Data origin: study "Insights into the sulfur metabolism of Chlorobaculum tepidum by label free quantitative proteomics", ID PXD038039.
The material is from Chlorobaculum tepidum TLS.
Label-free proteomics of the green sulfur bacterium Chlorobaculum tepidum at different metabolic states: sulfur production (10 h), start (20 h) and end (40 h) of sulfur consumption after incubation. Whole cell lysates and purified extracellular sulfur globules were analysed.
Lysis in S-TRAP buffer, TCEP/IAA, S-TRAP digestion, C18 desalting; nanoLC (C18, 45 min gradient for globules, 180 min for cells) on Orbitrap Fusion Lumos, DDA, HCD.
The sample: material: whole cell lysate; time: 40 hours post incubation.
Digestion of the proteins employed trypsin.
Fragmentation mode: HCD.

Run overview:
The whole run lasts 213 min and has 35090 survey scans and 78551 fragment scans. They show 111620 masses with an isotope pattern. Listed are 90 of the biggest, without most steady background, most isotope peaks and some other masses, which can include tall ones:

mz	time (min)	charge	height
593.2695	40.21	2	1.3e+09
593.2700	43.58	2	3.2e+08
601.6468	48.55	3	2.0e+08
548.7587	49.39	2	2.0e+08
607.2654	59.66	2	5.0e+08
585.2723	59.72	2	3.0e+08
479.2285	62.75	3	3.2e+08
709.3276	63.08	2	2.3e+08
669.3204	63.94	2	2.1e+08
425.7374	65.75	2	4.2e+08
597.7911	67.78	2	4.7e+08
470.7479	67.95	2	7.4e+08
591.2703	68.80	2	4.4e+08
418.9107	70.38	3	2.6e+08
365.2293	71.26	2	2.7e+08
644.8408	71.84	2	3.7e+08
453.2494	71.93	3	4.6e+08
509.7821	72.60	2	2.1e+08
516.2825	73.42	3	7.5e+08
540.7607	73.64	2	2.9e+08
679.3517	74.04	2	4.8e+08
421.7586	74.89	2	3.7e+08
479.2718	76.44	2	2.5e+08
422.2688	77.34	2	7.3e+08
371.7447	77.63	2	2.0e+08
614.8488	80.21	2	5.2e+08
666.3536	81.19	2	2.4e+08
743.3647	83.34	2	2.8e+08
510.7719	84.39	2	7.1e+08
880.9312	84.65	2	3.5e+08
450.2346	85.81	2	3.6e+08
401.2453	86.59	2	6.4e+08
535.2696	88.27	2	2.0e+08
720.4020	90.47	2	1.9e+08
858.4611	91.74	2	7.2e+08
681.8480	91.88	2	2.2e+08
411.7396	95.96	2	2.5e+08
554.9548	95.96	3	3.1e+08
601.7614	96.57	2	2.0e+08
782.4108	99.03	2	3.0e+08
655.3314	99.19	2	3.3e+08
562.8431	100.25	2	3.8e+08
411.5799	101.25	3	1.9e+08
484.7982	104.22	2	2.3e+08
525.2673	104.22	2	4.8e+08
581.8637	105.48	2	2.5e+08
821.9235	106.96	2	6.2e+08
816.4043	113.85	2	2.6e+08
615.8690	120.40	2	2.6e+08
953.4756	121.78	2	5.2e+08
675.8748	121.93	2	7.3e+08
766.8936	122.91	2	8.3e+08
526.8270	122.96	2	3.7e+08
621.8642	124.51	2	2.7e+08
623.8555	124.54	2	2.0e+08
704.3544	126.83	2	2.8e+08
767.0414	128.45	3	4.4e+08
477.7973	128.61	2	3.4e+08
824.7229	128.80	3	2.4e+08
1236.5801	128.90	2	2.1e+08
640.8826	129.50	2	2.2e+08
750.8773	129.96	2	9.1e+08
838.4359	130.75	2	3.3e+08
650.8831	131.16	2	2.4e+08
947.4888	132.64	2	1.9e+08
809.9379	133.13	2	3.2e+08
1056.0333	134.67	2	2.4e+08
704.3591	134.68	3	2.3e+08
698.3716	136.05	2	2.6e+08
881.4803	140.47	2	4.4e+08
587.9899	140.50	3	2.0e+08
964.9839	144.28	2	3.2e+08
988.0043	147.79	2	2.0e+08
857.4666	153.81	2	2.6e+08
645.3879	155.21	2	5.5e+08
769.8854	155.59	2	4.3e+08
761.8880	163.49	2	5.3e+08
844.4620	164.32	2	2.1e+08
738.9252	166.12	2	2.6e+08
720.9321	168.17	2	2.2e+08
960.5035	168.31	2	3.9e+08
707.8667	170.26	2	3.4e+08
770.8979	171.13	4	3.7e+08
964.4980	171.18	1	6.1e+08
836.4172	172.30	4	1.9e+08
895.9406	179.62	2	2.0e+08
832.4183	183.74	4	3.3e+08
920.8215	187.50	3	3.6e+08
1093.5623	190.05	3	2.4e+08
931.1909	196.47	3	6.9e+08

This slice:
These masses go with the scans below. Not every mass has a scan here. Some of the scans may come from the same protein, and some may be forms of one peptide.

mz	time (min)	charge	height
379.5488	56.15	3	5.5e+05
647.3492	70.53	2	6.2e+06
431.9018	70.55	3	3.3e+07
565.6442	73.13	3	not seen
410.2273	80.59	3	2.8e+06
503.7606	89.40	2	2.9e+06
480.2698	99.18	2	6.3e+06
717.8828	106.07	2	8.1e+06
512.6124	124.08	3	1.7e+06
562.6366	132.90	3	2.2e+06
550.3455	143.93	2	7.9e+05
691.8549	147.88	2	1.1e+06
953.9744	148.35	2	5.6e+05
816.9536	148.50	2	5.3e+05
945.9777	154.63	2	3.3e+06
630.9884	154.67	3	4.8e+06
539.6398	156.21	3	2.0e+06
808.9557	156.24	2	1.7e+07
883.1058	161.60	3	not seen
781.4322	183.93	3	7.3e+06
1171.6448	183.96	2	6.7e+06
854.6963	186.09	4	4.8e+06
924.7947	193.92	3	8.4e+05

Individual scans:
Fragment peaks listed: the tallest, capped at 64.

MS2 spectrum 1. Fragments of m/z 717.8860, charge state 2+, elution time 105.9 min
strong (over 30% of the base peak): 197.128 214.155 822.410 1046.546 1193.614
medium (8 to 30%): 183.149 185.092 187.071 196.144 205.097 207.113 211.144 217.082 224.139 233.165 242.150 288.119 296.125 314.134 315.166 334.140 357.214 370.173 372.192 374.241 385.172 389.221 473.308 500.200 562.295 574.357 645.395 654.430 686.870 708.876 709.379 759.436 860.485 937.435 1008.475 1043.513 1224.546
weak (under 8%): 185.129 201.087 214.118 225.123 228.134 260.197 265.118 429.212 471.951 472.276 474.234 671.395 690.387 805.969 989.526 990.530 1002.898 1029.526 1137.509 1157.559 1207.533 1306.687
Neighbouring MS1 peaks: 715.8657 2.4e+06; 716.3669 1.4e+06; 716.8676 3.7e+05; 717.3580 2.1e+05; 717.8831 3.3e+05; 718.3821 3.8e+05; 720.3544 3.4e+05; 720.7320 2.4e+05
Rank 1: QLFGETNATVNLK
Assignment confidence: near certain
Source protein: Triosephosphate isomerase (tpiA, Q8KCH7)
Annotation:
int. GE: 187.071
int. FG: 205.097
int. VN: 214.118
a2: 214.155
b2-H2O: 224.139
b2-NH3: 225.123
int. NL: 228.134
b2: 242.150
y2: 260.197
int. GET: 288.119
int. TVN: 315.166
int. FGE: 334.140
y3-NH3: 357.214
b3-NH3: 372.192
y3: 374.241
b3: 389.221
b4-NH3: 429.212
y4: 473.308
y5: 574.357
y6: 645.395
parent-H2O 2+: 708.876
parent-H2O 2+ 13C: 709.379
y7: 759.436
y8: 860.485
y9: 989.526
y9 13C: 990.530
y10-NH3: 1029.526
b10-H2O: 1043.513
y10: 1046.546
b11-H2O: 1157.559
y11: 1193.614

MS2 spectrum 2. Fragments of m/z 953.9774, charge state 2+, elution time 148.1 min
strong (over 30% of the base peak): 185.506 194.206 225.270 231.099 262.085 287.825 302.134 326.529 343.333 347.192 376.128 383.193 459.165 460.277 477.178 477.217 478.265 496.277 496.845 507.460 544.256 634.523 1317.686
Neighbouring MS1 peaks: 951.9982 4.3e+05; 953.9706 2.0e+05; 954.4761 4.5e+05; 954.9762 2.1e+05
Rank 1: M[Oxidation]NNTIAESVDLATAIAEK
Assignment confidence: very likely
Source protein: Triosephosphate isomerase (tpiA, Q8KCH7)
Annotation:
b2: 262.085
int. SVD: 302.134
y3: 347.192
b3: 376.128
b4-H2O: 459.165
y4: 460.277
b4: 477.178
y13: 1317.686

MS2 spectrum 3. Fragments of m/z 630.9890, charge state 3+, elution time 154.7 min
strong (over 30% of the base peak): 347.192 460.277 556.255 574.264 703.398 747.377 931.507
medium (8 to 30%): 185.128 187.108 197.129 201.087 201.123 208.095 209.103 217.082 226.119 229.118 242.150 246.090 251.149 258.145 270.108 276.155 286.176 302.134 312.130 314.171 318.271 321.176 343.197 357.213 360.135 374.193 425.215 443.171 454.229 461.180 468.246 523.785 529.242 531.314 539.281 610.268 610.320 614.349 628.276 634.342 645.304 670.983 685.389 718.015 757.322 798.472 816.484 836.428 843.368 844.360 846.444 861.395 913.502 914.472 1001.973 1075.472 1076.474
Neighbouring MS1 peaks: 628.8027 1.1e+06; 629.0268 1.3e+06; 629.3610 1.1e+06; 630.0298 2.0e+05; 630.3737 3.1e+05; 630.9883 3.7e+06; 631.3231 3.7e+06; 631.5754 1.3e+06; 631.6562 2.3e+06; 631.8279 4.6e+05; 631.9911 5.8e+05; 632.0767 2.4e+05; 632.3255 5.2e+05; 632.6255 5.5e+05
Compared with scan 2, the neutral mass is about 16.00 Da lighter. The peaks in common include that scan's y3 and y4. Moved by the same mass: scan 2's b2 to 246.090, b3 to 360.135, b4 to 461.180.
Rank 1: MNNTIAESVDLATAIAEK
Assignment confidence: near certain
Source protein: Triosephosphate isomerase (tpiA, Q8KCH7)
Annotation:
int. IA: 185.128
int. SV: 187.108
int. AE: 201.087
int. DL-CO: 201.123
int. ES: 217.082
int. DL: 229.118
b2: 246.090
y2-H2O: 258.145
y2: 276.155
int. TIA: 286.176
int. SVD: 302.134
int. IAE: 314.171
y7-H2O 2+: 343.197
y3: 347.192
int. LATA: 357.213
b3: 360.135
b4-H2O: 443.171
y4: 460.277
b4: 461.180
y5: 531.314
b5-H2O: 556.255
b5: 574.264
y6-H2O: 614.349
b6-NH3: 628.276
b6: 645.304
y7-H2O: 685.389
y7: 703.398
b7-NH3: 757.322
y8-H2O: 798.472
y8: 816.484
b8-H2O: 843.368
y9-H2O: 913.502
y9: 931.507
b10: 1075.472
b10 13C: 1076.474
Likely also present: GILHTTAGYMVHAASSFK (3+), giving y4 468.246, y5 539.281, y6 610.320, y7 747.377, y8 846.444, b9 914.472

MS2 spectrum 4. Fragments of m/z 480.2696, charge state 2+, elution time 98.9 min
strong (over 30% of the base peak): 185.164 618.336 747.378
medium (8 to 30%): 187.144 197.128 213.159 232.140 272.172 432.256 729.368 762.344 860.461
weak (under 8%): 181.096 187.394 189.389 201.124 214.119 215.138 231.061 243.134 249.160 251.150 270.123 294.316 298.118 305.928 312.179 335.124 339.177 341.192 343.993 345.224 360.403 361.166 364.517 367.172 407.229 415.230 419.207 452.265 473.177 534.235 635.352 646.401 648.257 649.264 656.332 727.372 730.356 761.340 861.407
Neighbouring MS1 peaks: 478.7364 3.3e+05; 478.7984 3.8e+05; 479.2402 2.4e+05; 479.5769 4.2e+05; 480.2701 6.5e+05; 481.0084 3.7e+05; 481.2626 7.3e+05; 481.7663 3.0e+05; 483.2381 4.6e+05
Rank 1: VIEWSGIR
Assignment confidence: near certain
Source protein: Triosephosphate isomerase (tpiA, Q8KCH7)
Annotation:
a2: 185.164
b2: 213.159
int. IE-CO: 215.138
int. IE: 243.134
y3: 345.224
y4-NH3: 415.230
y4: 432.256
y5: 618.336
y6-H2O: 729.368
y6-NH3: 730.356
y6: 747.378
y7: 860.461

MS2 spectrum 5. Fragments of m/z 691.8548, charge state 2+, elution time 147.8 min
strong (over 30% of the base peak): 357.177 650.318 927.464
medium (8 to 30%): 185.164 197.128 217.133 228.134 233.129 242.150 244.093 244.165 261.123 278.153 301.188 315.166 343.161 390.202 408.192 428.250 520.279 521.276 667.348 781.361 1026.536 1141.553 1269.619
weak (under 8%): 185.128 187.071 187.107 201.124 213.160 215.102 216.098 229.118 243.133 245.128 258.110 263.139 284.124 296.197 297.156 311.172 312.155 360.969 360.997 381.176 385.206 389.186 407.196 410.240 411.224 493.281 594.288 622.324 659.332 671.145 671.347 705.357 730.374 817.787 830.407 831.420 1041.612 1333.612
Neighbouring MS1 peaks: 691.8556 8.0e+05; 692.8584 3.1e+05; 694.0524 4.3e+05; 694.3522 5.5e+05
Rank 1: LGADVPYFLEMK
Assignment confidence: near certain
Source protein: 4-diphosphocytidyl-2-C-methyl-D-erythritol kinase (ispE, Q8KCC7)
Annotation:
int. AD: 187.071
int. DV-CO: 187.107
int. VP: 197.128
int. DV: 215.102
b3: 242.150
int. LE: 243.133
int. GAD: 244.093
y2-NH3: 261.123
y2: 278.153
int. DVP: 312.155
int. GADV: 343.161
b4: 357.177
y3-H2O: 389.186
int. FLE: 390.202
y3: 407.196
int. PYF: 408.192
y4: 520.279
int. PYFL: 521.276
y5-NH3: 650.318
y5: 667.348
int. PYFLEM: 781.361
y6: 830.407
y7: 927.464
y8: 1026.536
y9: 1141.553
y11: 1269.619

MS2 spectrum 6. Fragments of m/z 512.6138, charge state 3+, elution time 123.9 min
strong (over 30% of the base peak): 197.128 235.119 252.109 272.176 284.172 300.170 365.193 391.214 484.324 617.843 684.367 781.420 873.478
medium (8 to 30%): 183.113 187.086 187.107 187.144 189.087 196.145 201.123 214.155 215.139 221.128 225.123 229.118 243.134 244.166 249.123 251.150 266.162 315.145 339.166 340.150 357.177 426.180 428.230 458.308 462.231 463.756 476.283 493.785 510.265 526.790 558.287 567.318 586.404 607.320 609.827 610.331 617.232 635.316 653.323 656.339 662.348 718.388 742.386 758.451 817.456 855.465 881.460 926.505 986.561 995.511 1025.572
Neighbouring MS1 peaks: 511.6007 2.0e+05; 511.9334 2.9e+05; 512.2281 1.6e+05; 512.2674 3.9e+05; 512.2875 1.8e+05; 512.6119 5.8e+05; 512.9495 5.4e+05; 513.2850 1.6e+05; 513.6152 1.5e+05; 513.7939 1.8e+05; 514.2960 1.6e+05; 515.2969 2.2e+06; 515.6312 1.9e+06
Rank 1: LWQIDVPSAELHK
Assignment confidence: near certain
Source protein: 4-diphosphocytidyl-2-C-methyl-D-erythritol kinase (ispE, Q8KCC7)
Annotation:
y2-H2O: 266.162
a2: 272.176
y2: 284.172
b2: 300.170
int. QID: 357.177
y7 2+: 391.214
b3: 428.230
y11-H2O 2+: 609.827
y11-H2O 2+ 13C: 610.331
int. PSAELH: 635.316
b5: 656.339
y6: 684.367
y7: 781.420
y9: 995.511
Likely also present: STITFIDGDKGILR (3+), giving b2 189.087, y4 458.308, y5 586.404, y7 758.451, y8 873.478, y9 986.561

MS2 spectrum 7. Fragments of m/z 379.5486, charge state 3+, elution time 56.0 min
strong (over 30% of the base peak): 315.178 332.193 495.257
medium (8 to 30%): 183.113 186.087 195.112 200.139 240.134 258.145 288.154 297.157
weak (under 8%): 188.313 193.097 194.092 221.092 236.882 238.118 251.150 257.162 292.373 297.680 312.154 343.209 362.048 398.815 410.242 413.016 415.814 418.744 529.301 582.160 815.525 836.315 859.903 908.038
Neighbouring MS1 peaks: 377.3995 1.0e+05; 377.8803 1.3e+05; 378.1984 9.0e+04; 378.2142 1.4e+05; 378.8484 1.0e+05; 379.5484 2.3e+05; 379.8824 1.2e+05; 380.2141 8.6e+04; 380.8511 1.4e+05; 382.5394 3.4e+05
Rank 1: AKVTELYGQK
Assignment confidence: very likely
Source protein: Triosephosphate isomerase (tpiA, Q8KCH7)
Annotation:
b2-NH3: 183.113
b2: 200.139
y2-H2O: 257.162
y2-NH3: 258.145
y3: 332.193
y4: 495.257
b5: 529.301

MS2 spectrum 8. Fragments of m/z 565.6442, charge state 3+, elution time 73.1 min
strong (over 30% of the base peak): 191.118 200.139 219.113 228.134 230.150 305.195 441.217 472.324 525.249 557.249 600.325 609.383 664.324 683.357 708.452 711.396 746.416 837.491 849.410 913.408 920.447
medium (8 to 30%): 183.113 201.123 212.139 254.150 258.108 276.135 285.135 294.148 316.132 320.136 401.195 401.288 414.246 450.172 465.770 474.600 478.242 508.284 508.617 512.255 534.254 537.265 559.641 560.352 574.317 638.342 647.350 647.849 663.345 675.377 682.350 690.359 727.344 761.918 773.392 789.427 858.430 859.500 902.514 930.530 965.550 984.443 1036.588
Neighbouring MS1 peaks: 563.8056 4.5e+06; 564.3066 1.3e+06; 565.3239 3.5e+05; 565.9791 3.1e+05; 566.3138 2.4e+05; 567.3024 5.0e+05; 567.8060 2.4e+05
Rank 1: TATKEQAQEVHALIR
Assignment confidence: near certain
Source protein: Triosephosphate isomerase (tpiA, Q8KCH7)
Annotation:
y5 2+: 305.195
y3: 401.288
y4: 472.324
y12 3+: 474.600
y13 3+: 508.284
y13 3+ 13C: 508.617
parent-H2O 3+: 559.641
y10-NH3 2+: 574.317
y5: 609.383
y11-H2O 2+: 638.342
y11 2+: 647.350
y11 2+ 13C: 647.849
y6: 708.452
y12 2+: 711.396
y13 2+: 761.918
y7: 837.491
b8: 858.430
y8: 965.550
y9: 1036.588

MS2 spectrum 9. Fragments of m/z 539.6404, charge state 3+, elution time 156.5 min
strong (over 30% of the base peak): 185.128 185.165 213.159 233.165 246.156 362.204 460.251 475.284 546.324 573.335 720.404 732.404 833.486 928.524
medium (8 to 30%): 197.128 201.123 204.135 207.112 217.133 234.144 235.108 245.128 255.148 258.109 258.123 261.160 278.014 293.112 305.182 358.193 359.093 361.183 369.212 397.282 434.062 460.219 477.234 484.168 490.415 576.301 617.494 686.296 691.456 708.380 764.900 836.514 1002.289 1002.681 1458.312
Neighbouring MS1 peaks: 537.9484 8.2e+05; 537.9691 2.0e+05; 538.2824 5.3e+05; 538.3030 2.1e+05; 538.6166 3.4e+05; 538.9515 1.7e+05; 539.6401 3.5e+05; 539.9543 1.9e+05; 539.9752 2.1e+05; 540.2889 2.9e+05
Rank 1: LVIAYEPVWAIGTGK
Assignment confidence: near certain
Source protein: Triosephosphate isomerase (tpiA, Q8KCH7)
Annotation:
a2: 185.165
y2: 204.135
b2: 213.159
y3: 305.182
y7-NH3 2+: 358.193
y4: 362.204
b4: 397.282
y5: 475.284
int. IAYE: 477.234
y6: 546.324
y7: 732.404
y9: 928.524
Likely also present: AIEDADAVIFIVDAR (3+), giving b2 185.128, y2 246.156, y3 361.183, y4 460.251, y5 573.335, b7 686.296, y6 720.404, y7 833.486

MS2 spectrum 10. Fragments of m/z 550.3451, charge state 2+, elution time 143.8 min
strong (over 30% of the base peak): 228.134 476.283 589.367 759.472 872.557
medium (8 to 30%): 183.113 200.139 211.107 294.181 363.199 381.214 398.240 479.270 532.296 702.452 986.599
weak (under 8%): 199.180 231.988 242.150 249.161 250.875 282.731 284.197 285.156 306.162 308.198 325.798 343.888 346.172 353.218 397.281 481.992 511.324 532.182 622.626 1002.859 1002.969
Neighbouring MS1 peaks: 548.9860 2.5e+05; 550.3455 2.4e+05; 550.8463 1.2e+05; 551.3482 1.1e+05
Rank 1: INLGLLITSR
Assignment confidence: near certain
Source protein: 4-diphosphocytidyl-2-C-methyl-D-erythritol kinase (ispE, Q8KCC7)
Annotation:
a2: 200.139
b2-NH3: 211.107
b2: 228.134
int. LGL: 284.197
int. NLG: 285.156
y3-NH3: 346.172
y3: 363.199
b4-NH3: 381.214
int. LGLL: 397.281
b4: 398.240
y4: 476.283
b5: 511.324
y5: 589.367
y6: 702.452
y7: 759.472
y8: 872.557
y9: 986.599

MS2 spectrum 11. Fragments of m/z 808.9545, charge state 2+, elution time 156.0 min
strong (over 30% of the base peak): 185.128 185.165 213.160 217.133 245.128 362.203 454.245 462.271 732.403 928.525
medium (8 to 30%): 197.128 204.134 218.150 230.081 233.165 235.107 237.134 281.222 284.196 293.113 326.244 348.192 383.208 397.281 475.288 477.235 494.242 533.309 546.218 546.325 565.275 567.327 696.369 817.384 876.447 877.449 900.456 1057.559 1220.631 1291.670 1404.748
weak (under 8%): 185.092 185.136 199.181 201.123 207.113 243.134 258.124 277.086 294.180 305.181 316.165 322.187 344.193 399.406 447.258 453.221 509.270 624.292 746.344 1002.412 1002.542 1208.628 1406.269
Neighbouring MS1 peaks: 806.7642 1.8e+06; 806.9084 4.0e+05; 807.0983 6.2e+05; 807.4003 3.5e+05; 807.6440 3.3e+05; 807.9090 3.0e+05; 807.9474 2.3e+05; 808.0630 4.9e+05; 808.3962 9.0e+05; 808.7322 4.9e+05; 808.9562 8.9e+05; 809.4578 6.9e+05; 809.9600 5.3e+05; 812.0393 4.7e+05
Same neutral mass as scan 9, at another charge. Recurring here: that scan's b4, y2, y3, y4, y5, y6, y7 and y9.
Rank 1: LVIAYEPVWAIGTGK
Assignment confidence: near certain
Source protein: Triosephosphate isomerase (tpiA, Q8KCH7)
Annotation:
int. IA: 185.128
a2: 185.165
int. PV: 197.128
y2: 204.134
int. AY-CO: 207.113
b2: 213.160
int. AY: 235.107
int. WA: 258.124
int. VIA: 284.196
int. YE: 293.113
y3: 305.181
b3: 326.244
y4-H2O: 344.193
int. IAY: 348.192
y4: 362.203
int. PVW: 383.208
b4: 397.281
int. VIAY: 447.258
int. PVWA: 454.245
y5: 475.288
int. IAYE: 477.235
y6: 546.325
int. PVWAI: 567.327
y7: 732.403
y9: 928.525
y10: 1057.559
y11: 1220.631
y12: 1291.670
y13: 1404.748

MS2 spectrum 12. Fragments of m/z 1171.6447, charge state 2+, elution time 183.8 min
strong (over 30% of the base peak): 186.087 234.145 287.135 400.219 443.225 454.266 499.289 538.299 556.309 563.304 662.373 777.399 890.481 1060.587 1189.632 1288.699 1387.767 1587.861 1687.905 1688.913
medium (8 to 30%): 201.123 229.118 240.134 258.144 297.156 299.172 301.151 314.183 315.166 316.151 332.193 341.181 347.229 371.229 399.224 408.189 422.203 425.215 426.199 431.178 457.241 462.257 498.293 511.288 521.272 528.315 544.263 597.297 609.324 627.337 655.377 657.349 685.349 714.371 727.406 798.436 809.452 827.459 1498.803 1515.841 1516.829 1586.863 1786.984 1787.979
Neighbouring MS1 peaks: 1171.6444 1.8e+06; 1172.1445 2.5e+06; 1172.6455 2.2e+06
Rank 1: GVTGQIVTAQVVEGLIDVTDISK
Assignment confidence: near certain
Source protein: Triosephosphate isomerase (tpiA, Q8KCH7)
Annotation:
int. GQ: 186.087
int. VT: 201.123
int. VE: 229.118
y2: 234.145
b3-H2O: 240.134
b3: 258.144
int. TGQ: 287.135
b4-H2O: 297.156
int. GQI: 299.172
int. TAQ: 301.151
b4: 315.166
int. DVT: 316.151
y3: 347.229
int. VEGL: 399.224
int. TGQI: 400.219
b5-H2O: 425.215
b5-NH3: 426.199
int. DVTD: 431.178
b5: 443.225
y4: 462.257
a6: 528.315
b6-H2O: 538.299
b6: 556.309
y5: 563.304
b7: 655.377
y6: 662.373
y7: 777.399
b9-H2O: 809.452
b9: 827.459
y8: 890.481
y10: 1060.587
y11: 1189.632
y12: 1288.699
y13: 1387.767
y14-NH3: 1498.803
y15: 1586.863
y15 13C: 1587.861
y16: 1687.905
y16 13C: 1688.913
y17: 1786.984
y17 13C: 1787.979

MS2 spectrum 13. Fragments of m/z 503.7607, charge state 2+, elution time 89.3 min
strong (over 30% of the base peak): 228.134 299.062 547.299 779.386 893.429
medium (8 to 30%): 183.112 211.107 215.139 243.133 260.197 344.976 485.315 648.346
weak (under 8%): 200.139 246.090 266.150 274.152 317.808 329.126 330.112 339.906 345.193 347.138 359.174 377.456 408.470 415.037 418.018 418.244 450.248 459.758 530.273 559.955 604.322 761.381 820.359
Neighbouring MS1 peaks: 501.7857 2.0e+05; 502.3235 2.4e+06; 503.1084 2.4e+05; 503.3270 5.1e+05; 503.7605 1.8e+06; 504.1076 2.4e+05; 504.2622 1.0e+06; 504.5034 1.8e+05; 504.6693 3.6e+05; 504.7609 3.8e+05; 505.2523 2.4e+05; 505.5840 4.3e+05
Rank 1: INMTPAGFR
Assignment confidence: near certain
Source protein: 4-diphosphocytidyl-2-C-methyl-D-erythritol kinase (ispE, Q8KCC7)
Annotation:
a2: 200.139
b2-NH3: 211.107
b2: 228.134
int. NM: 246.090
y5 2+: 274.152
int. NMT-H2O: 329.126
int. NMT: 347.138
b3: 359.174
y4: 450.248
y5-NH3: 530.273
y5: 547.299
y6: 648.346
y7-H2O: 761.381
y7: 779.386
y8: 893.429

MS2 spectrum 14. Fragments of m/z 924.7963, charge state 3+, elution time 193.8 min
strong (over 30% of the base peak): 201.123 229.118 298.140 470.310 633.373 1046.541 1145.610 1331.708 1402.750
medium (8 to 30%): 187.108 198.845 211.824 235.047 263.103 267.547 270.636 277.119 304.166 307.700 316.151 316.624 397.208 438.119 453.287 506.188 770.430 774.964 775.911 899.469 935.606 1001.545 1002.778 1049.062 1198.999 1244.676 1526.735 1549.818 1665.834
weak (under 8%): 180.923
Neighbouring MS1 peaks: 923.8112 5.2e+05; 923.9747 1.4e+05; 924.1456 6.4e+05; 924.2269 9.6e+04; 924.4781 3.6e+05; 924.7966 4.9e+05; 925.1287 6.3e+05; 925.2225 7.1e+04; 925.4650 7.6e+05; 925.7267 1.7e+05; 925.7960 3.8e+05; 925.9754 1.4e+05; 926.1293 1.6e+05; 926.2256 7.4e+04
Rank 1: DISVFGVFENDFASVVFEHYPVVR
Assignment confidence: near certain
Source protein: 4-diphosphocytidyl-2-C-methyl-D-erythritol kinase (ispE, Q8KCC7)
Annotation:
int. SV: 187.108
a2: 201.123
b2: 229.118
int. DF: 263.103
int. FE: 277.119
b3-H2O: 298.140
int. VFG: 304.166
b3: 316.151
b4-H2O: 397.208
y4-NH3: 453.287
y4: 470.310
int. FEND: 506.188
y5: 633.373
y6: 770.430
y7: 899.469
y8: 1046.541
y9: 1145.610
y10: 1244.676
y11: 1331.708
y12: 1402.750
y13: 1549.818

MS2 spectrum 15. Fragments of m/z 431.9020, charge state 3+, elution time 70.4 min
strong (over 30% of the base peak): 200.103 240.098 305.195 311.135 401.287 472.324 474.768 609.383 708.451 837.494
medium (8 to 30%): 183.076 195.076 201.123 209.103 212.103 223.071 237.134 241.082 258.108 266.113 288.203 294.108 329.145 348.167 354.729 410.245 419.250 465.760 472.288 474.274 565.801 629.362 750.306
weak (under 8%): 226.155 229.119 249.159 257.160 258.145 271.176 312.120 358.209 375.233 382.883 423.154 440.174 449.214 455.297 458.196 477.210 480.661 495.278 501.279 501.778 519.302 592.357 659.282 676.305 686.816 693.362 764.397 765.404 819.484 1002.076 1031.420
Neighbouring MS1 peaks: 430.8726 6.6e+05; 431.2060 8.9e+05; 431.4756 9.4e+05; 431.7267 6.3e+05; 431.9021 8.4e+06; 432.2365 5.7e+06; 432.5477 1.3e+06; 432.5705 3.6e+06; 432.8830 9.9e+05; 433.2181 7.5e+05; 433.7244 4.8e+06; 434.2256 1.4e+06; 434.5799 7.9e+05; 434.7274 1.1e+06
Compared with scan 8, this peptide measures about 401.23 Da lighter. Recurring here: scan 8's y3, y4, y5, y5 2+, y6 and y7.
Rank 1: EQAQEVHALIR
Assignment confidence: near certain
Source protein: Triosephosphate isomerase (tpiA, Q8KCH7)
Annotation:
int. QA: 200.103
int. EV-CO: 201.123
int. HA: 209.103
int. EV: 229.119
int. VH: 237.134
b2-H2O: 240.098
b2-NH3: 241.082
b2: 258.108
y2-NH3: 271.176
y2: 288.203
y5 2+: 305.195
b3-H2O: 311.135
b3-NH3: 312.120
b3: 329.145
y6 2+: 354.729
y3: 401.287
y7-H2O 2+: 410.245
y7 2+: 419.250
b4-NH3: 440.174
y4-NH3: 455.297
y4: 472.324
y8-H2O 2+: 474.274
y8-NH3 2+: 474.768
y5-NH3: 592.357
y5: 609.383
y6: 708.451
y7-H2O: 819.484
y7: 837.494

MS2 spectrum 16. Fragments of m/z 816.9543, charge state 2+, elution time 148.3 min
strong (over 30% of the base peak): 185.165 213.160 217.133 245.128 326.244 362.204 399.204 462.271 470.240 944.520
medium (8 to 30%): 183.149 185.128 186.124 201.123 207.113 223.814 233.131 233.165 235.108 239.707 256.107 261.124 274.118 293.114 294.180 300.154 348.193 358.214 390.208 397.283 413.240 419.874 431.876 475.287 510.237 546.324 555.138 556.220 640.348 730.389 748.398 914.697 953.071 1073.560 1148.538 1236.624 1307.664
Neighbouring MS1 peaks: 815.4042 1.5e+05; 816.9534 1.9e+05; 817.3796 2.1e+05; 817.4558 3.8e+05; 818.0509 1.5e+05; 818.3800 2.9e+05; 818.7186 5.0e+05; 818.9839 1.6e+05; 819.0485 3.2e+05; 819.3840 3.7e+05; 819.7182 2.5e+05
Compared with scan 9, this peptide measures about 15.99 Da heavier. Shared peaks include scan 9's b2, b4, y4, y5 and y6. Moved by the same mass: scan 9's y7 to 748.398, y9 to 944.520.
Rank 1: LVIAYEPVW[Oxidation]AIGTGK
Assignment confidence: likely
Source protein: Triosephosphate isomerase (tpiA, Q8KCH7), if the peptide is right
Annotation:
int. IA: 185.128
a2: 185.165
y2-H2O: 186.124
int. AY-CO: 207.113
b2: 213.160
int. AY: 235.108
int. W[Oxidation]A: 274.118
int. YE: 293.114
b3: 326.244
int. IAY: 348.193
y4: 362.204
b4: 397.283
int. PVW[Oxidation]: 399.204
int. PVW[Oxidation]A: 470.240
y5: 475.287
y6: 546.324
int. PVW[Oxidation]AIG: 640.348
y7-H2O: 730.389
y7: 748.398
y9: 944.520
y10: 1073.560
y11: 1236.624
y12: 1307.664

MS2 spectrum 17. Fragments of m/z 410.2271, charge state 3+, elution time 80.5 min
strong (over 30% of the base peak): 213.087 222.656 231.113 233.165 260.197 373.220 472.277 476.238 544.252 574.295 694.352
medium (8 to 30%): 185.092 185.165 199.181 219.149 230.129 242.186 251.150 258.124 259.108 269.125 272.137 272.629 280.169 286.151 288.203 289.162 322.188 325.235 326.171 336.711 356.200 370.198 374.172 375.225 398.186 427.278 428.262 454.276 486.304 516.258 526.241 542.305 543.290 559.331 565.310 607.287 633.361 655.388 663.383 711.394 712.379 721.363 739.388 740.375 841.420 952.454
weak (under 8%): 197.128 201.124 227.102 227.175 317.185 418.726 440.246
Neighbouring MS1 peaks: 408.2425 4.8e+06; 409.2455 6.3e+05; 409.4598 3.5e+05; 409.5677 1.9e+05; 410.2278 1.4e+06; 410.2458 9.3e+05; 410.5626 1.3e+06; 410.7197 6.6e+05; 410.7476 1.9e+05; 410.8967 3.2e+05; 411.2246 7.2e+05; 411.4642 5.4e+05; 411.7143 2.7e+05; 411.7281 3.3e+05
Rank 1: QFERPVPDLK
Assignment confidence: very likely
Source protein: 4-diphosphocytidyl-2-C-methyl-D-erythritol kinase (ispE, Q8KCC7)
Annotation:
y2-H2O: 242.186
b2-H2O: 258.124
b2-NH3: 259.108
y2: 260.197
b4-H2O 2+: 272.137
b4-NH3 2+: 272.629
int. PDL: 326.171
b6-H2O 2+: 370.198
y3: 375.225
b7-H2O 2+: 418.726
y4: 472.277
b8-H2O 2+: 476.238
y9-NH3 2+: 542.305
b4-NH3: 544.252
b6-H2O: 739.388
b6-NH3: 740.375
b8-NH3: 952.454

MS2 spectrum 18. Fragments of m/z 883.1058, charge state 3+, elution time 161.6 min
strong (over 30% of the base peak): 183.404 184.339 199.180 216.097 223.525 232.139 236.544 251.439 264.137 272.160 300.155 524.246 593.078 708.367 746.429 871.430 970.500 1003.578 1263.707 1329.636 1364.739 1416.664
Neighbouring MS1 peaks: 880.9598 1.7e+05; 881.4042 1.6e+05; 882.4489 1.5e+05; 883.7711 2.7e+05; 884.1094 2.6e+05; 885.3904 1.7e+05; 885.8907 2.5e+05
Rank 1: DALAASGAQFVSLSGSGSAVYALYEGR
Assignment confidence: very likely
Source protein: 4-diphosphocytidyl-2-C-methyl-D-erythritol kinase (ispE, Q8KCC7)
Annotation:
int. ASG: 216.097
y2: 232.139
a3: 272.160
b3: 300.155
y4: 524.246
y6: 708.367
y7: 871.430
y8: 970.500
y13: 1329.636
y14: 1416.664

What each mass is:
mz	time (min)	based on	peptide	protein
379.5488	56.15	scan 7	AKVTELYGQK	tpiA
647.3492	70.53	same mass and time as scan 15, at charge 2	EQAQEVHALIR	tpiA
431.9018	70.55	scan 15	EQAQEVHALIR	tpiA
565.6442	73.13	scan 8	TATKEQAQEVHALIR	tpiA
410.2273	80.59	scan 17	QFERPVPDLK	ispE
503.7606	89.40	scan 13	INMTPAGFR	ispE
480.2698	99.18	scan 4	VIEWSGIR	tpiA
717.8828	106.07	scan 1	QLFGETNATVNLK	tpiA
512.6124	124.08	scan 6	LWQIDVPSAELHK	ispE
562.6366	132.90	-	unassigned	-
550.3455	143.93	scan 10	INLGLLITSR	ispE
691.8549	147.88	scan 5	LGADVPYFLEMK	ispE
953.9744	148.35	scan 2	M[Oxidation]NNTIAESVDLATAIAEK	tpiA
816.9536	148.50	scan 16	LVIAYEPVW[Oxidation]AIGTGK (uncertain)	tpiA, if the peptide is right
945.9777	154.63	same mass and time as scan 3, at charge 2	MNNTIAESVDLATAIAEK	tpiA
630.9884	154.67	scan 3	MNNTIAESVDLATAIAEK	tpiA
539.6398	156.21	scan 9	LVIAYEPVWAIGTGK	tpiA
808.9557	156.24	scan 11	LVIAYEPVWAIGTGK	tpiA
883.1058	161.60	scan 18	DALAASGAQFVSLSGSGSAVYALYEGR	ispE
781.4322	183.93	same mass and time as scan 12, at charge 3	GVTGQIVTAQVVEGLIDVTDISK	tpiA
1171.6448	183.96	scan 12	GVTGQIVTAQVVEGLIDVTDISK	tpiA
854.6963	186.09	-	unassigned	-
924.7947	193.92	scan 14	DISVFGVFENDFASVVFEHYPVVR	ispE

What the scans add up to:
- Scans 1, 2, 3, 4, 7, 8, 9, 11, 12 and 15: 8 peptides of Triosephosphate isomerase (tpiA, Q8KCH7). These scans cover residues 7-24, 49-56, 96-108 and 133-195 of its 245 residues. Scan 16 may belong here too.
- Scans 5, 6, 10, 13, 14, 17 and 18: 7 peptides of 4-diphosphocytidyl-2-C-methyl-D-erythritol kinase (ispE, Q8KCC7). These scans cover residues 12-21, 115-127, 132-143, 187-196, 207-230, 234-260 and 276-284 of its 286 residues.